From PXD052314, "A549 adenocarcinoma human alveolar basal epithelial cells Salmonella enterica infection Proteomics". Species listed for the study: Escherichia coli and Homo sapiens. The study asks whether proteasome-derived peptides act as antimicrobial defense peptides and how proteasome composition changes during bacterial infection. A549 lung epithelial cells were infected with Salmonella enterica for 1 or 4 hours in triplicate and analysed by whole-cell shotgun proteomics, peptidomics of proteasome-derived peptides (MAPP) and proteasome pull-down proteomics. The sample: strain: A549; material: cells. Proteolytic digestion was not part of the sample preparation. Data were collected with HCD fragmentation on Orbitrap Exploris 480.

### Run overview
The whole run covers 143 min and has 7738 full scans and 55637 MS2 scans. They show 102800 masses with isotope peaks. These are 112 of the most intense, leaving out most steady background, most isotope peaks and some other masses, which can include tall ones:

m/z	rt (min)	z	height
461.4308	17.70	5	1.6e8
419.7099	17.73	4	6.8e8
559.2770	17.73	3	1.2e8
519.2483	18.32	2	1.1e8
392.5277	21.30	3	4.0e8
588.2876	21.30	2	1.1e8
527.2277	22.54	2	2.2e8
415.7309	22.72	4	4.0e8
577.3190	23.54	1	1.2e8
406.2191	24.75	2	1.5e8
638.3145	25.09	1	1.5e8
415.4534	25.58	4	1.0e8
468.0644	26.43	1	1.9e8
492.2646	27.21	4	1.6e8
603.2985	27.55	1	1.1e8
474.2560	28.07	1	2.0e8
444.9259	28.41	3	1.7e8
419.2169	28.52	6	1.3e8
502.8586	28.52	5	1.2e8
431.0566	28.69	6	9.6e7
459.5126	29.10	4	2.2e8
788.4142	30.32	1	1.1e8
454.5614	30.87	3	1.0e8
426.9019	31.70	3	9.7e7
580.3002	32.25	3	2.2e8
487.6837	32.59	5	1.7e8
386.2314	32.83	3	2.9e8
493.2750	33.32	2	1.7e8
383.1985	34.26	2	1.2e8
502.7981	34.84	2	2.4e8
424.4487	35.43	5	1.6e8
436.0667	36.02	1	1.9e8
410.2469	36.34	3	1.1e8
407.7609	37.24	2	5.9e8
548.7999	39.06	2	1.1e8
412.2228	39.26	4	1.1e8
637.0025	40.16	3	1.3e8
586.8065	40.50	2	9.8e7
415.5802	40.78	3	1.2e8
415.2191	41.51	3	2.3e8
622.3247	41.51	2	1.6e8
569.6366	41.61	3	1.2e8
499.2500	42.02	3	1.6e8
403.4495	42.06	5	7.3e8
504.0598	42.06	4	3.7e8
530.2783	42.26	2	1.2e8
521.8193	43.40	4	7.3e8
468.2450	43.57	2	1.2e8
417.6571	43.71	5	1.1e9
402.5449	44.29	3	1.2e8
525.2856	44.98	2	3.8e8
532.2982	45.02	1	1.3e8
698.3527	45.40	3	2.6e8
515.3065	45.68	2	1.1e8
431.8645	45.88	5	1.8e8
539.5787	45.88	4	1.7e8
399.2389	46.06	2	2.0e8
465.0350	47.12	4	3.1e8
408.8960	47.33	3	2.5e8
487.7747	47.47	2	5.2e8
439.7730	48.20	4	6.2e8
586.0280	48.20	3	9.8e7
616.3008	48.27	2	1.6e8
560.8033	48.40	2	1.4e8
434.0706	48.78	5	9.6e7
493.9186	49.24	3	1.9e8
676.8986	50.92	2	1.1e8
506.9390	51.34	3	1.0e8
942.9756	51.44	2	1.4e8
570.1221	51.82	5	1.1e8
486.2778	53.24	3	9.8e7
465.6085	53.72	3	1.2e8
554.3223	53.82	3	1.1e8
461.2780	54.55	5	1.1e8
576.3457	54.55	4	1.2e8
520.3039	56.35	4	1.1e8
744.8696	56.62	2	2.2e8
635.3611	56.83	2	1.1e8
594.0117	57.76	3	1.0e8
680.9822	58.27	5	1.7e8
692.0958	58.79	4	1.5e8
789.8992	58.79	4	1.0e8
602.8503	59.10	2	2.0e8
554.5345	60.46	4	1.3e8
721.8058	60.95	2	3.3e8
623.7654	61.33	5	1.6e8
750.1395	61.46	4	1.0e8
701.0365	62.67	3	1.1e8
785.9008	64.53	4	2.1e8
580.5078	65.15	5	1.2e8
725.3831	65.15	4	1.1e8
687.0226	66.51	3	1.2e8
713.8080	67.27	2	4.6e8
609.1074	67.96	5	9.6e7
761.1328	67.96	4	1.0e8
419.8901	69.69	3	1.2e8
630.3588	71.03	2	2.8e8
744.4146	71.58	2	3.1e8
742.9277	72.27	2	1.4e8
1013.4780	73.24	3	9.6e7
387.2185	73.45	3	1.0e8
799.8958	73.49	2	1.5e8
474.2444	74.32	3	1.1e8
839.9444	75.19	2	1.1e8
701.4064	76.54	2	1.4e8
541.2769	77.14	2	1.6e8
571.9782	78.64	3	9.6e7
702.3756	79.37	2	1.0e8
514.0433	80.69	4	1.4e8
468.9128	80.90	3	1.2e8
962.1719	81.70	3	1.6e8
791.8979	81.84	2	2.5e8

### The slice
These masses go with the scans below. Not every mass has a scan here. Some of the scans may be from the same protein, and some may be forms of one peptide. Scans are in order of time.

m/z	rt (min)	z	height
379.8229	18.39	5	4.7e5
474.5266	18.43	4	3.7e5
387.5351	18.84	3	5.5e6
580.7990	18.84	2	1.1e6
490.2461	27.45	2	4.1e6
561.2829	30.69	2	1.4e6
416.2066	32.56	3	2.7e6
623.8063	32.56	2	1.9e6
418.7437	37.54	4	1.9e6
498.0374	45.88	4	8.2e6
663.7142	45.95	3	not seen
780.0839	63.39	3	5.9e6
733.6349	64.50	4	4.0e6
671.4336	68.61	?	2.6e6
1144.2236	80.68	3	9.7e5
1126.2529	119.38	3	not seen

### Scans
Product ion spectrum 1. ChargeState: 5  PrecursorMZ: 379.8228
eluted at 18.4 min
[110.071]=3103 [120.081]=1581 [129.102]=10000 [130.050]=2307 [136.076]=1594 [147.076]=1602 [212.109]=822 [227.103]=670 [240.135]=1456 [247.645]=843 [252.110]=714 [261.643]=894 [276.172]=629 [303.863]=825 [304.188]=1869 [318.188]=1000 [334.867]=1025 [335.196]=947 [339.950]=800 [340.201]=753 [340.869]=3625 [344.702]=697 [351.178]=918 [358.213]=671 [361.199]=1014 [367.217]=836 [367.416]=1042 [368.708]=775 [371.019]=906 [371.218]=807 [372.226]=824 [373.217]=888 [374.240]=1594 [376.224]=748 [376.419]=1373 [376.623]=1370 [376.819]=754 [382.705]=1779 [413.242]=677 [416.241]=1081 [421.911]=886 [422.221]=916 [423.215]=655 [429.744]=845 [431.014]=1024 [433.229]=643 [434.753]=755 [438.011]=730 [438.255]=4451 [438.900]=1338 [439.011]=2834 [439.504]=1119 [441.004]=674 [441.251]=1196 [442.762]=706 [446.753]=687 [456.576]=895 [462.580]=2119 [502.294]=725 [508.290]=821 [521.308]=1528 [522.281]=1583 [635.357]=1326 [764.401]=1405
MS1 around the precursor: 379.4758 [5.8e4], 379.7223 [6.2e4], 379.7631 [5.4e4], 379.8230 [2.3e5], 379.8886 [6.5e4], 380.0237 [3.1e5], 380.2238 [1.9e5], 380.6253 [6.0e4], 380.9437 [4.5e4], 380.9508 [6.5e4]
Shortlist:
1. HREVIEKKPEKFKVQ: 0.99
Annotation: 110.071 is imm(H), 120.081 is imm(F), 130.050 is y1-NH3, 147.076 is y1, 212.109 is b3++, 227.103 is internal-PE, 261.643 is b4++, 276.172 is internal-KF, 318.188 is b5++, 335.196 is y8+++, 340.869 is b8+++, 373.217 is b9+++, 374.240 is y3, 376.224 is p-H2O^5, 376.419 is p-NH3^5, 376.623 is p-NH3^5 isotope, 382.705 is b6++, 416.241 is b10+++, 423.215 is b3, 429.744 is y7-NH3++, 438.255 is y7++, 446.753 is b7++, 502.294 is y8++, 521.308 is y4, 522.281 is b4, 635.357 is b5, 764.401 is b6

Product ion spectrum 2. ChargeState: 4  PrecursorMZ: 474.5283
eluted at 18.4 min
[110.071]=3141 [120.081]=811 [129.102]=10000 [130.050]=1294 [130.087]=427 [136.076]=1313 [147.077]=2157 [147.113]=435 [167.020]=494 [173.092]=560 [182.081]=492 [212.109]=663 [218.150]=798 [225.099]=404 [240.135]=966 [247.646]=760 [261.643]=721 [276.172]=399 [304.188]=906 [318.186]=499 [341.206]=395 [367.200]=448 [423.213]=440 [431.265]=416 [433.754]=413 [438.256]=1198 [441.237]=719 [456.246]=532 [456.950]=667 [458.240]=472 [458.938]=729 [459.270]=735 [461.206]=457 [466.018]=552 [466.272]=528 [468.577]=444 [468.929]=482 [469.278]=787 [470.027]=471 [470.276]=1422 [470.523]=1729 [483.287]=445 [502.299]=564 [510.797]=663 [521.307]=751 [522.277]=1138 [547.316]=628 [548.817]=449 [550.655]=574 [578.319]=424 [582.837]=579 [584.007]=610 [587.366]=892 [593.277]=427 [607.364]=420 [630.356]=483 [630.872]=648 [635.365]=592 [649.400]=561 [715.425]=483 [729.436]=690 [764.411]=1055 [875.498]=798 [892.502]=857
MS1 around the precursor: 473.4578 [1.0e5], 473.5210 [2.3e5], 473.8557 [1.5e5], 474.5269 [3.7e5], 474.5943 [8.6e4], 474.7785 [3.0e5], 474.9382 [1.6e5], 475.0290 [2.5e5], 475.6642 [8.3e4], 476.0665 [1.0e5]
Same neutral mass as scan 1, in a different charge state and at about the same time. The peaks in common include that scan's b4++, b5, b5++, b6, y1, y4, y7++ and y8++.
Shortlist:
1. HREVIEKKPEKFKVQ: 0.99
Annotation: 110.071 is imm(H), 120.081 is imm(F), 130.050 is y1-NH3, 147.077 is y1, 212.109 is b3++, 261.643 is b4++, 318.186 is b5++, 423.213 is b3, 438.256 is y7++, 458.938 is b11+++, 459.270 is b11+++ isotope, 470.027 is p-H2O++++, 470.276 is p-NH3++++, 470.523 is p-NH3++++ isotope, 502.299 is y8++, 510.797 is b8++, 521.307 is y4, 522.277 is b4, 550.655 is b13+++, 607.364 is a5, 630.872 is y10++, 635.365 is b5, 649.400 is y5, 729.436 is internal-PEKFKV, 764.411 is b6, 875.498 is y7, 892.502 is b7

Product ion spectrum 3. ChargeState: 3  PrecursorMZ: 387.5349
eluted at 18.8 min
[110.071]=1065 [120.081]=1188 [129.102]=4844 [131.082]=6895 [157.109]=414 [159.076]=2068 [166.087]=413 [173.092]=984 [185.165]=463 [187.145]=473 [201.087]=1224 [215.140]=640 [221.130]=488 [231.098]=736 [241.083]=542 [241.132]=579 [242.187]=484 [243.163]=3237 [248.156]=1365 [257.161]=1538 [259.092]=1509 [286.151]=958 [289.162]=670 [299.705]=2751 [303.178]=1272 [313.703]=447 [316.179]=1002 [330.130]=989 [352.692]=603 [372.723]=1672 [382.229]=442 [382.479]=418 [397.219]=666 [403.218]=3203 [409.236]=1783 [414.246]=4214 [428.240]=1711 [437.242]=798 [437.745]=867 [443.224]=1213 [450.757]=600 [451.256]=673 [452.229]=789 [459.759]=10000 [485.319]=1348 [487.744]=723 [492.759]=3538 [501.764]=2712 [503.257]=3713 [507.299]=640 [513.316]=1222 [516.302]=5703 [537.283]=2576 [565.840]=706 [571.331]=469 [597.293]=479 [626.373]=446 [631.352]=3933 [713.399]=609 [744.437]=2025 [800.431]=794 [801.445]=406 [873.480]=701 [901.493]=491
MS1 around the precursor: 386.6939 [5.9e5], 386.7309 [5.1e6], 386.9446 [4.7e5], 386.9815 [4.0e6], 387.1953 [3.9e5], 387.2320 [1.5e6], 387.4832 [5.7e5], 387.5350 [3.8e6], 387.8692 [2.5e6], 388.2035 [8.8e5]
Shortlist:
1. SAEEIKDNRV: 0.99
Annotation: 131.082 is a2, 159.076 is b2, 257.161 is y2-NH3, 316.179 is y5++, 330.130 is internal-AEE, 372.723 is y6++, 428.240 is y7-H2O++, 437.242 is y7++, 437.745 is y7++ isotope, 492.759 is y8-H2O++, 501.764 is y8++, 503.257 is y4, 537.283 is y9++, 631.352 is y5, 744.437 is y6, 873.480 is y7

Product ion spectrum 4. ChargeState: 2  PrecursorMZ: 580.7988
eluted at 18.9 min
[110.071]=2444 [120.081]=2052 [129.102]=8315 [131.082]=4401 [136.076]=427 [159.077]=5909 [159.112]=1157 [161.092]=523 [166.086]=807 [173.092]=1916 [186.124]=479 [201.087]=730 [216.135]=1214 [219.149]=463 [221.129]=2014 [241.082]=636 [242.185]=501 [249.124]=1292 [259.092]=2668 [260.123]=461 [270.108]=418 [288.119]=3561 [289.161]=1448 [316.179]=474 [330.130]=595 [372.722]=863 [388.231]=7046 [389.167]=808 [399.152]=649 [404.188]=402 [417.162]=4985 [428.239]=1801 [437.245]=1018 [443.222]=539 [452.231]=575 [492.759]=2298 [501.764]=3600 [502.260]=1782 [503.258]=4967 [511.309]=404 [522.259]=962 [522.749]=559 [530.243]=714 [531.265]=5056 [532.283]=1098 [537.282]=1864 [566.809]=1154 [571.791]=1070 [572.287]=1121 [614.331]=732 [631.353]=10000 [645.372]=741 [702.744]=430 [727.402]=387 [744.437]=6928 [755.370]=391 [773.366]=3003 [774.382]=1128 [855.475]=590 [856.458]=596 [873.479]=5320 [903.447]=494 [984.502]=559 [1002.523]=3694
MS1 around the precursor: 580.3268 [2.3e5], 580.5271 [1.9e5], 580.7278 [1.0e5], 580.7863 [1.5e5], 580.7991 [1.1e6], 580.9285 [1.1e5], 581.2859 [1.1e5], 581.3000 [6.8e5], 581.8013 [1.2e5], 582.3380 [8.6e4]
Same neutral mass as scan 3, in a different charge state and at about the same time. Recurring here: that scan's y5, y5++, y6, y6++, y7, y7++, y8++ and y9++.
Shortlist:
1. SAEEIKDNRV: 0.99
Annotation: 131.082 is a2, 159.077 is b2, 173.092 is internal-AE-CO, 201.087 is internal-AE, 241.082 is internal-EE-H2O, 242.185 is internal-IK, 259.092 is internal-EE, 260.123 is a3, 270.108 is b3-H2O, 288.119 is b3, 316.179 is y5++, 330.130 is internal-AEE, 372.722 is y6++, 388.231 is y3, 389.167 is a4, 399.152 is b4-H2O, 417.162 is b4, 428.239 is y7-H2O++, 437.245 is y7++, 492.759 is y8-H2O++, 501.764 is y8++, 503.258 is y4, 522.259 is b9++, 530.243 is b5, 537.282 is y9++, 571.791 is p-H2O++, 572.287 is p-NH3++, 614.331 is y5-NH3, 631.353 is y5, 744.437 is y6, 773.366 is b7, 855.475 is y7-H2O, 856.458 is y7-NH3, 873.479 is y7, 984.502 is y8-H2O, 1002.523 is y8

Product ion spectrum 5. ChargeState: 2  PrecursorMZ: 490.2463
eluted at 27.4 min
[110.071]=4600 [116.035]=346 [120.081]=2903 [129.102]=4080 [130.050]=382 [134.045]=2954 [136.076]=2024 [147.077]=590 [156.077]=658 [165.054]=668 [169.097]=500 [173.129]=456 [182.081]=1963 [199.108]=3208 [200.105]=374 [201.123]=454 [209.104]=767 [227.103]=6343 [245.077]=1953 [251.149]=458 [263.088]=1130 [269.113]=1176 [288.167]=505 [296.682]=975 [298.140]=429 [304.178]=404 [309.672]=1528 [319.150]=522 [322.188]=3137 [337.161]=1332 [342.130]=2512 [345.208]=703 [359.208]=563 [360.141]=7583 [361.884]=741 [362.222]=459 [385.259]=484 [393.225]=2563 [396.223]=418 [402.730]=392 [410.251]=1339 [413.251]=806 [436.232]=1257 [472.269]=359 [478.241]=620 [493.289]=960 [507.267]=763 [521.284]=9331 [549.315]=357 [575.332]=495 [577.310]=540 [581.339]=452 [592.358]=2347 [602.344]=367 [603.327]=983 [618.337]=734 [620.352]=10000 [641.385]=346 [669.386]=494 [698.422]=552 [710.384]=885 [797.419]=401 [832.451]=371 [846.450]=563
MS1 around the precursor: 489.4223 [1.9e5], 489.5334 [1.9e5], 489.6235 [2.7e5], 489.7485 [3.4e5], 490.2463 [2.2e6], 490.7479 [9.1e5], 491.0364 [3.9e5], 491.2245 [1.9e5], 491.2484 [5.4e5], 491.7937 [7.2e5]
Shortlist:
1. AIHAQVPED: 0.99
Annotation: 110.071 is imm(H), 116.035 is y1-H2O, 134.045 is y1, 199.108 is internal-PE-CO, 200.105 is internal-AQ, 209.104 is internal-HA, 227.103 is internal-PE, 245.077 is y2-H2O, 251.149 is internal-IH, 263.088 is y2, 304.178 is b3-H2O, 322.188 is b3, 337.161 is internal-HAQ, 342.130 is y3-H2O, 359.208 is b7++, 360.141 is y3, 393.225 is b4, 396.223 is internal-AQVP, 436.232 is internal-HAQV, 493.289 is a5, 521.284 is b5, 592.358 is a6, 602.344 is b6-H2O, 603.327 is b6-NH3, 620.352 is b6, 846.450 is b8

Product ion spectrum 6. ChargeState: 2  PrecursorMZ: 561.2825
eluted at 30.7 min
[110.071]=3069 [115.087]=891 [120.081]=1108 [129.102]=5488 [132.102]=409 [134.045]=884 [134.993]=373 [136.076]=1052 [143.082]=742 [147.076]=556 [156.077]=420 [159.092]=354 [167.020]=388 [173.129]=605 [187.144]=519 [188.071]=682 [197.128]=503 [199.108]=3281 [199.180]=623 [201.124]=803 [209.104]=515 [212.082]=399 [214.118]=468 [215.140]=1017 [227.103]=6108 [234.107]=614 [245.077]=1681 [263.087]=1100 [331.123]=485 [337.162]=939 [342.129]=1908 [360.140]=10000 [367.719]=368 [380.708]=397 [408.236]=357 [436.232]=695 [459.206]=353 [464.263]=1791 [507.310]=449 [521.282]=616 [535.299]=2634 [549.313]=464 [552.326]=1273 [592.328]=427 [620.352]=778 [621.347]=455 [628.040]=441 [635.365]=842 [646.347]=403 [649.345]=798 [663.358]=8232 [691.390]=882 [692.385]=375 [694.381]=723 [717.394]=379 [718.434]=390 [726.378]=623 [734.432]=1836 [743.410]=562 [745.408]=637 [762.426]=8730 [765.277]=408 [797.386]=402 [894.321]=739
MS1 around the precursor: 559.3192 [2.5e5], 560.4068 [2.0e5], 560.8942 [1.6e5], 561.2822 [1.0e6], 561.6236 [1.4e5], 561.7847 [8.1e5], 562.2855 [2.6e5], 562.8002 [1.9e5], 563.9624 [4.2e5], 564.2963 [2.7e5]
Relative to scan 5, the neutral mass is about 142.07 Da heavier. Recurring here: scan 5's y1, y2 and y3. Shifted by that mass: that scan's b3 to 464.263 (b5 here), b4 to 535.299 (b6 here), b5 to 663.358 (b7 here), b6 to 762.426 (b8 here).
Shortlist:
1. AAAIHAQVPED: 0.99
Annotation: 110.071 is imm(H), 115.087 is a2, 134.045 is y1, 143.082 is b2, 197.128 is internal-VP, 199.108 is internal-PE-CO, 209.104 is internal-HA, 214.118 is b3, 227.103 is internal-PE, 245.077 is y2-H2O, 263.087 is y2, 337.162 is internal-HAQ, 342.129 is y3-H2O, 360.140 is y3, 436.232 is internal-HAQV, 459.206 is y4, 464.263 is b5, 535.299 is b6, 635.365 is a7, 663.358 is b7, 734.432 is a8, 762.426 is b8

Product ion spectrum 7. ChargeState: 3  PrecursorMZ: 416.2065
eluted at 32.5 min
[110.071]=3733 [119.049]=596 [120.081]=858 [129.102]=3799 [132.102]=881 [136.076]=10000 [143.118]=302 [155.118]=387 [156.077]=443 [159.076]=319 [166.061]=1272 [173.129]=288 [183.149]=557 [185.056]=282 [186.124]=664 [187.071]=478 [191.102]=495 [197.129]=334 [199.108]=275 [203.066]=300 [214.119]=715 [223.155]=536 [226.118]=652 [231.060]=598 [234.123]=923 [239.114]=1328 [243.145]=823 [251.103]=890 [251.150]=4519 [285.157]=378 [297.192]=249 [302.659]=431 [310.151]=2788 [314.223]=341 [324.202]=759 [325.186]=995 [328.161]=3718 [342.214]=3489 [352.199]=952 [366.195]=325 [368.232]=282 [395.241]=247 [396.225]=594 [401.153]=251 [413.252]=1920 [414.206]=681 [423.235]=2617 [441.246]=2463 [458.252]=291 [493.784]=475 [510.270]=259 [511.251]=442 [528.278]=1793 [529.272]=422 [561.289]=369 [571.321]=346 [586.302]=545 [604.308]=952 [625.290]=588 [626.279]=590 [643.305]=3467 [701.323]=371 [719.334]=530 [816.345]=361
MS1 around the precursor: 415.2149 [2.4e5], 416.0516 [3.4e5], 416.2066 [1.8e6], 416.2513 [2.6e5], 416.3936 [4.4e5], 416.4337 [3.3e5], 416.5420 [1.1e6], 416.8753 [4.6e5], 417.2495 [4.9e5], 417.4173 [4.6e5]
Shortlist:
1. KNVADDYIHTA: 0.99
Annotation: 110.071 is imm(H), 136.076 is imm(Y), 159.076 is internal-AD-CO, 186.124 is internal-NV-CO, 187.071 is internal-AD, 191.102 is y2, 203.066 is internal-DD-CO, 214.119 is internal-NV, 223.155 is internal-IH-CO, 226.118 is b2-NH3, 231.060 is internal-DD, 239.114 is internal-HT, 243.145 is b2, 251.150 is internal-IH, 285.157 is internal-NVA, 302.659 is y5++, 310.151 is y3-H2O, 314.223 is a3, 324.202 is b3-H2O, 325.186 is b3-NH3, 328.161 is y3, 342.214 is b3, 352.199 is internal-IHT, 395.241 is b4-H2O, 396.225 is b4-NH3, 413.252 is b4, 423.235 is y4-H2O, 441.246 is y4, 510.270 is b5-H2O, 511.251 is b5-NH3, 528.278 is b5, 586.302 is y5-H2O, 604.308 is y5, 625.290 is b6-H2O, 626.279 is b6-NH3, 643.305 is b6, 701.323 is y6-H2O, 719.334 is y6, 816.345 is y7-H2O

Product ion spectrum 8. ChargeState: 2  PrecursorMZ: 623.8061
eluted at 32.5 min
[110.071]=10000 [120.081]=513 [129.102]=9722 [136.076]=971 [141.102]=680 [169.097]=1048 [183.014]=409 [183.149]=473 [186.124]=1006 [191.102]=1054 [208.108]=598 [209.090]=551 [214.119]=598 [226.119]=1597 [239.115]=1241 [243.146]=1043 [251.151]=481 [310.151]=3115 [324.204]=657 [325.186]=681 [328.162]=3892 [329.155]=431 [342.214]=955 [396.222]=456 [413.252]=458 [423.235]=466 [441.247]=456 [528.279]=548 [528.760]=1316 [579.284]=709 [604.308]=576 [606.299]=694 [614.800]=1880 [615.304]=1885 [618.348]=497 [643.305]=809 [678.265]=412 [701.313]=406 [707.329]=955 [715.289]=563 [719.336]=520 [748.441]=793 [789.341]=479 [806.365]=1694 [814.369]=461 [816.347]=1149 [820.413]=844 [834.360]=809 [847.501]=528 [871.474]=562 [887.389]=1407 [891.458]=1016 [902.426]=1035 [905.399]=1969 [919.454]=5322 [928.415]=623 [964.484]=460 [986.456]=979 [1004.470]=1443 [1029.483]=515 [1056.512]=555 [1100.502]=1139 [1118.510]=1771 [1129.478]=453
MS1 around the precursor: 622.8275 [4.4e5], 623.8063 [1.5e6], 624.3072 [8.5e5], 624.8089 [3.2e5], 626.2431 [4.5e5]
The same neutral mass as scan 7, in a different charge state and at about the same time. Recurring here: that scan's b4, b5, b6, y2, y3, y4, y5 and y6.
Shortlist:
1. KNVADDYIHTA: 0.99
Annotation: 110.071 is imm(H), 136.076 is imm(Y), 186.124 is internal-NV-CO, 191.102 is y2, 214.119 is internal-NV, 226.119 is b2-NH3, 239.115 is internal-HT, 243.146 is b2, 251.151 is internal-IH, 310.151 is y3-H2O, 324.204 is b3-H2O, 325.186 is b3-NH3, 328.162 is y3, 342.214 is b3, 396.222 is b4-NH3, 413.252 is b4, 423.235 is y4-H2O, 441.247 is y4, 528.279 is b5, 528.760 is b9++, 579.284 is b10++, 604.308 is y5, 614.800 is p-H2O++, 615.304 is p-H2O++ isotope, 643.305 is b6, 719.336 is y6, 789.341 is b7-NH3, 806.365 is b7, 816.347 is y7-H2O, 834.360 is y7, 887.389 is y8-H2O, 891.458 is a8, 902.426 is b8-NH3, 905.399 is y8, 919.454 is b8, 986.456 is y9-H2O, 1004.470 is y9, 1056.512 is b9, 1100.502 is y10-H2O, 1118.510 is y10

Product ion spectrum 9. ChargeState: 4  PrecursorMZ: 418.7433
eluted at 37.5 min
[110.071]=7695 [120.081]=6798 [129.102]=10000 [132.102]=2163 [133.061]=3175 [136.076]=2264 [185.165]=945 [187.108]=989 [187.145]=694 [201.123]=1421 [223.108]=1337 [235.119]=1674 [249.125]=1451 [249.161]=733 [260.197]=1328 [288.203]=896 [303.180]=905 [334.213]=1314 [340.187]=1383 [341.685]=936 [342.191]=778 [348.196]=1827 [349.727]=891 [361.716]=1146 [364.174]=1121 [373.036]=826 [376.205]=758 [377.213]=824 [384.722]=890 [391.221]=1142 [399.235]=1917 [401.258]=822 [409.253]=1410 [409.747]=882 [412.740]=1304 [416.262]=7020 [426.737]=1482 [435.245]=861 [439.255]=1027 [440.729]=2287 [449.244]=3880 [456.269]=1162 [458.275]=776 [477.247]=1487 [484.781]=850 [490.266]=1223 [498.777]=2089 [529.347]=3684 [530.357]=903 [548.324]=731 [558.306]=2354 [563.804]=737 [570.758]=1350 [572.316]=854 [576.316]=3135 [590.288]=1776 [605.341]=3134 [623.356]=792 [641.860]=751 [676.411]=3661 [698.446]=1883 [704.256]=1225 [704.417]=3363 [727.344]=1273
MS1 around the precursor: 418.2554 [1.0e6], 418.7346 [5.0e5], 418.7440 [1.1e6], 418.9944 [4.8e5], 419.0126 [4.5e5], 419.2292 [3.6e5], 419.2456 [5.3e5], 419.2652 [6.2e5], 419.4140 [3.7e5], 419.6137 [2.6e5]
Shortlist:
1. KKTVSSHEVFLQRL: 0.99
Annotation: 110.071 is imm(H), 120.081 is imm(F), 129.102 is b2++, 132.102 is y1, 187.108 is internal-VS, 201.123 is internal-TV, 288.203 is y2, 376.205 is b7-NH3++, 384.722 is b7++, 399.235 is y3-NH3, 416.262 is y3, 440.729 is b8-NH3++, 449.244 is b8++, 490.266 is b9-NH3++, 498.777 is b9++, 529.347 is y4, 572.316 is b10++, 676.411 is y5

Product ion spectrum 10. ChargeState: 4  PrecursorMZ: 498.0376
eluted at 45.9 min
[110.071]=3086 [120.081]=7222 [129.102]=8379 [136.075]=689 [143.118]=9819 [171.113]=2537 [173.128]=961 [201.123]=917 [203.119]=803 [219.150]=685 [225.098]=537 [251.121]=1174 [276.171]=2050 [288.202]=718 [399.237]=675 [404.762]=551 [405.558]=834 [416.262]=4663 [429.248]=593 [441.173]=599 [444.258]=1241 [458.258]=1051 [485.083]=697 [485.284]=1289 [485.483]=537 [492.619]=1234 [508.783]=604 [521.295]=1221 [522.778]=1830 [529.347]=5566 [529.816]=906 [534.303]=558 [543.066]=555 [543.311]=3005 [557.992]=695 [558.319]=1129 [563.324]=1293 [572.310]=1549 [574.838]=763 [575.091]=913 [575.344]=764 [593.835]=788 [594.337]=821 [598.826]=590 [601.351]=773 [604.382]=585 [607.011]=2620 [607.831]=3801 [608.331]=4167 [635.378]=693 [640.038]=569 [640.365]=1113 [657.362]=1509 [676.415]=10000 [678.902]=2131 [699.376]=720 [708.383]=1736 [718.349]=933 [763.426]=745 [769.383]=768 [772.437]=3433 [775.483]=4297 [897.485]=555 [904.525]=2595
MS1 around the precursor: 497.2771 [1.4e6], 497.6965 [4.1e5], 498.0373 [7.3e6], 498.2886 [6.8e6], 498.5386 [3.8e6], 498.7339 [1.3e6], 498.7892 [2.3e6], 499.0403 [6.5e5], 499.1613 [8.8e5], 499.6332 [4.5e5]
Against scan 9, this peptide measures about 317.18 Da heavier. The peaks in common include scan 9's y2, y3, y4 and y5. Shifted by that mass, divided by the ion's charge: that scan's b7++ to 543.311 (b10++ here), b8++ to 607.831 (b11++ here), b9++ to 657.362 (b12++ here).
Shortlist:
1. AVFKKTVSSHEVFLQRL: 0.99
Annotation: 110.071 is imm(H), 120.081 is imm(F), 143.118 is a2, 171.113 is b2, 173.128 is internal-TV-CO, 201.123 is internal-TV, 225.098 is internal-SH, 276.171 is internal-FK, 288.202 is y2, 399.237 is y3-NH3, 405.558 is b11+++, 416.262 is y3, 429.248 is b4-NH3, 441.173 is internal-SSHE, 444.258 is y7-NH3++, 521.295 is y8++, 529.347 is y4, 534.303 is b10-H2O++, 543.311 is b10++, 557.992 is y14+++, 598.826 is b11-H2O++, 607.011 is y15+++, 607.831 is b11++, 608.331 is y10++, 640.038 is y16+++, 657.362 is b12++, 676.415 is y5, 699.376 is y12-H2O++, 708.383 is y12++, 763.426 is y13-H2O++, 772.437 is y13++, 775.483 is y6, 904.525 is y7

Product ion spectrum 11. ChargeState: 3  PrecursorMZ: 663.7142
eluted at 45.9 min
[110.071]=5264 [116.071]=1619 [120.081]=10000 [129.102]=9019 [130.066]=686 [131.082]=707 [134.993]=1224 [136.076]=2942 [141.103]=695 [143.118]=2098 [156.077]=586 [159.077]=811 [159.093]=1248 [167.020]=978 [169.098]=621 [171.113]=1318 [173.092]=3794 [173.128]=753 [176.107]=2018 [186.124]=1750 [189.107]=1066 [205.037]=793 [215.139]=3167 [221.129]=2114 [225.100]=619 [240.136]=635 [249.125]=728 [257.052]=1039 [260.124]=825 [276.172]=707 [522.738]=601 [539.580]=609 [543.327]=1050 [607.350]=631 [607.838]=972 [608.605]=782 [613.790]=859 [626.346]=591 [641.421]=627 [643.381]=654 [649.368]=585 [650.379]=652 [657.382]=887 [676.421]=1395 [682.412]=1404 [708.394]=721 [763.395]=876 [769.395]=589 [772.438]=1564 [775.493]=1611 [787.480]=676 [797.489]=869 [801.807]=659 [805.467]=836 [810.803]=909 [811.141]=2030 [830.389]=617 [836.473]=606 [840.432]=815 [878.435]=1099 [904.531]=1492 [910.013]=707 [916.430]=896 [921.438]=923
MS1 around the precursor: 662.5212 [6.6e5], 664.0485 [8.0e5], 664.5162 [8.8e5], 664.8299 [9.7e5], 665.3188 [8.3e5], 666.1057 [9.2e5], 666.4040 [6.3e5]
Same neutral mass as scan 10, in a different charge state and at about the same time. The peaks in common include that scan's b2, b11++, y5, y6, y7, y12++ and y13++.
Shortlist:
1. AVFKKTVSSHEVFLQRL: 0.90
Annotation: 110.071 is imm(H), 120.081 is imm(F), 143.118 is a2, 171.113 is b2, 607.838 is b11++, 657.382 is b12++, 676.421 is y5, 708.394 is y12++, 772.438 is y13++, 775.493 is y6, 836.473 is y14++, 904.531 is y7, 910.013 is y15++

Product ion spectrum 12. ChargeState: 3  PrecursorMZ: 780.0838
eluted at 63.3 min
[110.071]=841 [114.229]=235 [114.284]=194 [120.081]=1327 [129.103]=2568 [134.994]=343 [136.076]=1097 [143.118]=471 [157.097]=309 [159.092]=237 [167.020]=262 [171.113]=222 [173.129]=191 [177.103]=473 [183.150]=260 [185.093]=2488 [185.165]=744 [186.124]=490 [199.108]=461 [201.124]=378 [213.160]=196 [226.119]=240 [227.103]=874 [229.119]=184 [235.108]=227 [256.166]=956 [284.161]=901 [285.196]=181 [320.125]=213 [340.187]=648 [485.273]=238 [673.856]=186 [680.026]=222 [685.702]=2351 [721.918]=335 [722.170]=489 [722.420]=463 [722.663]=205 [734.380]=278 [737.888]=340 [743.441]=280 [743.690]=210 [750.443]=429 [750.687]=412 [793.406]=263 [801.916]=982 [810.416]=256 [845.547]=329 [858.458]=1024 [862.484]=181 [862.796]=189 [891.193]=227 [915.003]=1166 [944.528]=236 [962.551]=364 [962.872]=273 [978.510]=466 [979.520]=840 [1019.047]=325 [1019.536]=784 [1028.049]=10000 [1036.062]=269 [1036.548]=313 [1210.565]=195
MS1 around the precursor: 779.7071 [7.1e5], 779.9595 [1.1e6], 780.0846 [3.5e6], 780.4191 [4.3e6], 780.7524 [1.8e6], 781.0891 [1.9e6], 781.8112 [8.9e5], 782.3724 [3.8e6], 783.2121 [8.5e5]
Shortlist:
1. [+42.0106]-AAVPELLQQQEEDRSKLRSV: 0.90
Annotation: 143.118 is internal-AV-CO, 157.097 is a2, 171.113 is internal-AV, 185.093 is b2, 199.108 is internal-PE-CO, 227.103 is internal-PE, 256.166 is a3, 284.161 is b3, 340.187 is internal-PEL, 673.856 is y11++, 685.702 is y17+++, 737.888 is y12++, 793.406 is y13-NH3++, 801.916 is y13++, 858.458 is y14++, 915.003 is y15++, 979.520 is y16++, 1019.047 is y17-H2O++, 1019.536 is y17-NH3++, 1028.049 is y17++

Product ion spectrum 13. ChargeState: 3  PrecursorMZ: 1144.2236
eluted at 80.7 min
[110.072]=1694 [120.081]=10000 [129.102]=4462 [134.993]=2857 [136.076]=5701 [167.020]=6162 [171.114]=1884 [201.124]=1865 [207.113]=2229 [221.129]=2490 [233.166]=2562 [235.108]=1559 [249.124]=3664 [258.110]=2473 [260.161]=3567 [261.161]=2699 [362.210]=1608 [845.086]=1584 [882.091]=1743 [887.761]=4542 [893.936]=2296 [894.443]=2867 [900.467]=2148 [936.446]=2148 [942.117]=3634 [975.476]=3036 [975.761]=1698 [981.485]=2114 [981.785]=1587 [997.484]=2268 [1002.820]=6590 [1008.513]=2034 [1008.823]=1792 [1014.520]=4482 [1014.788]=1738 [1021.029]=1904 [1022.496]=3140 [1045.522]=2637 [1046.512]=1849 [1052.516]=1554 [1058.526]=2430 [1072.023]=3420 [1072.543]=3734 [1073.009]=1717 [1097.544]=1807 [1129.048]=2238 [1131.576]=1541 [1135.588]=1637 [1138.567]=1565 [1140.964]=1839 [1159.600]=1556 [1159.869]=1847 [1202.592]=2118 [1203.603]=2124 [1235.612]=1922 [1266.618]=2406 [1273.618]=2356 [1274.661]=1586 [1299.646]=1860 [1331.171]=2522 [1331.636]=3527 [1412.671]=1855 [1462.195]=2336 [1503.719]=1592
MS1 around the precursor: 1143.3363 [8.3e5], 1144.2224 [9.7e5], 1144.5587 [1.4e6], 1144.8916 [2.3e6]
Shortlist: no reliable match

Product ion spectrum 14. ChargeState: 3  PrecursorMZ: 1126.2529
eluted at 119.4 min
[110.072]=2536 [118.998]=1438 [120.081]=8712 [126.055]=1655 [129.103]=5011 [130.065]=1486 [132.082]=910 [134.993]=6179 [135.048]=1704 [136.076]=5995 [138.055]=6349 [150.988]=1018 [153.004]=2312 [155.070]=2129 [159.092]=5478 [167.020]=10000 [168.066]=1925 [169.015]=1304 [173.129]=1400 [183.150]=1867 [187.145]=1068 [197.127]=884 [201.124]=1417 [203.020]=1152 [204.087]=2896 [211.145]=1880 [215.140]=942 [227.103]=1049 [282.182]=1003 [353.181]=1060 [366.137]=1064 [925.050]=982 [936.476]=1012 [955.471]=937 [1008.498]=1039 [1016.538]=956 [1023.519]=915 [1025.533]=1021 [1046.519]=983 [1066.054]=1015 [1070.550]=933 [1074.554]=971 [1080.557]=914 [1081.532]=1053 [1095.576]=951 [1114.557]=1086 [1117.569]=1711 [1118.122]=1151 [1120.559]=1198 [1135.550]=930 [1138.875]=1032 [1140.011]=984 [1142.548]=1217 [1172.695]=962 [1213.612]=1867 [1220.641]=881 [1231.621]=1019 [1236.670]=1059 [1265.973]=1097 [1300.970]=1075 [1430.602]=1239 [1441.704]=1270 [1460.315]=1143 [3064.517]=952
Shortlist: no confident match

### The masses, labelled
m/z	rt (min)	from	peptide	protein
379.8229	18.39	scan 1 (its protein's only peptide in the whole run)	HREVIEKKPEKFKVQ	LPIN1 (rests on one peptide)
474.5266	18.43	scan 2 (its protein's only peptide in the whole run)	HREVIEKKPEKFKVQ	LPIN1 (rests on one peptide)
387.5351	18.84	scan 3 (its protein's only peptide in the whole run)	SAEEIKDNRV	CPNE3 (rests on one peptide)
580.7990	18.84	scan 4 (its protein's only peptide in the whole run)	SAEEIKDNRV	CPNE3 (rests on one peptide)
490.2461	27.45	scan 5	AIHAQVPED	RNASEH2C
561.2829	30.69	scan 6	AAAIHAQVPED	RNASEH2C
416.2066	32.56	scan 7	KNVADDYIHTA	SNX5
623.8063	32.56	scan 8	KNVADDYIHTA	SNX5
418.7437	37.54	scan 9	KKTVSSHEVFLQRL	SNX5
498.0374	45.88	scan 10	AVFKKTVSSHEVFLQRL	SNX5
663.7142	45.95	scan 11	AVFKKTVSSHEVFLQRL	SNX5
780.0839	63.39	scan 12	[+42.0106]-AAVPELLQQQEEDRSKLRSV	SNX5
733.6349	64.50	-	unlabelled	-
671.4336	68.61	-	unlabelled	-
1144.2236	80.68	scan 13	unlabelled	-
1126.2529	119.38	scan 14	unlabelled	-

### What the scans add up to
- Scans 5 and 6: 2 peptides of Ribonuclease H2 subunit C (RNASEH2C, Q8TDP1). These scans cover residues 154-164 of its 164 residues.
- Scans 7, 8, 9, 10, 11 and 12: 4 peptides of Sorting nexin-5 (SNX5, Q9Y5X3). These scans cover residues 2-21, 134-150 and 238-248 of its 404 residues.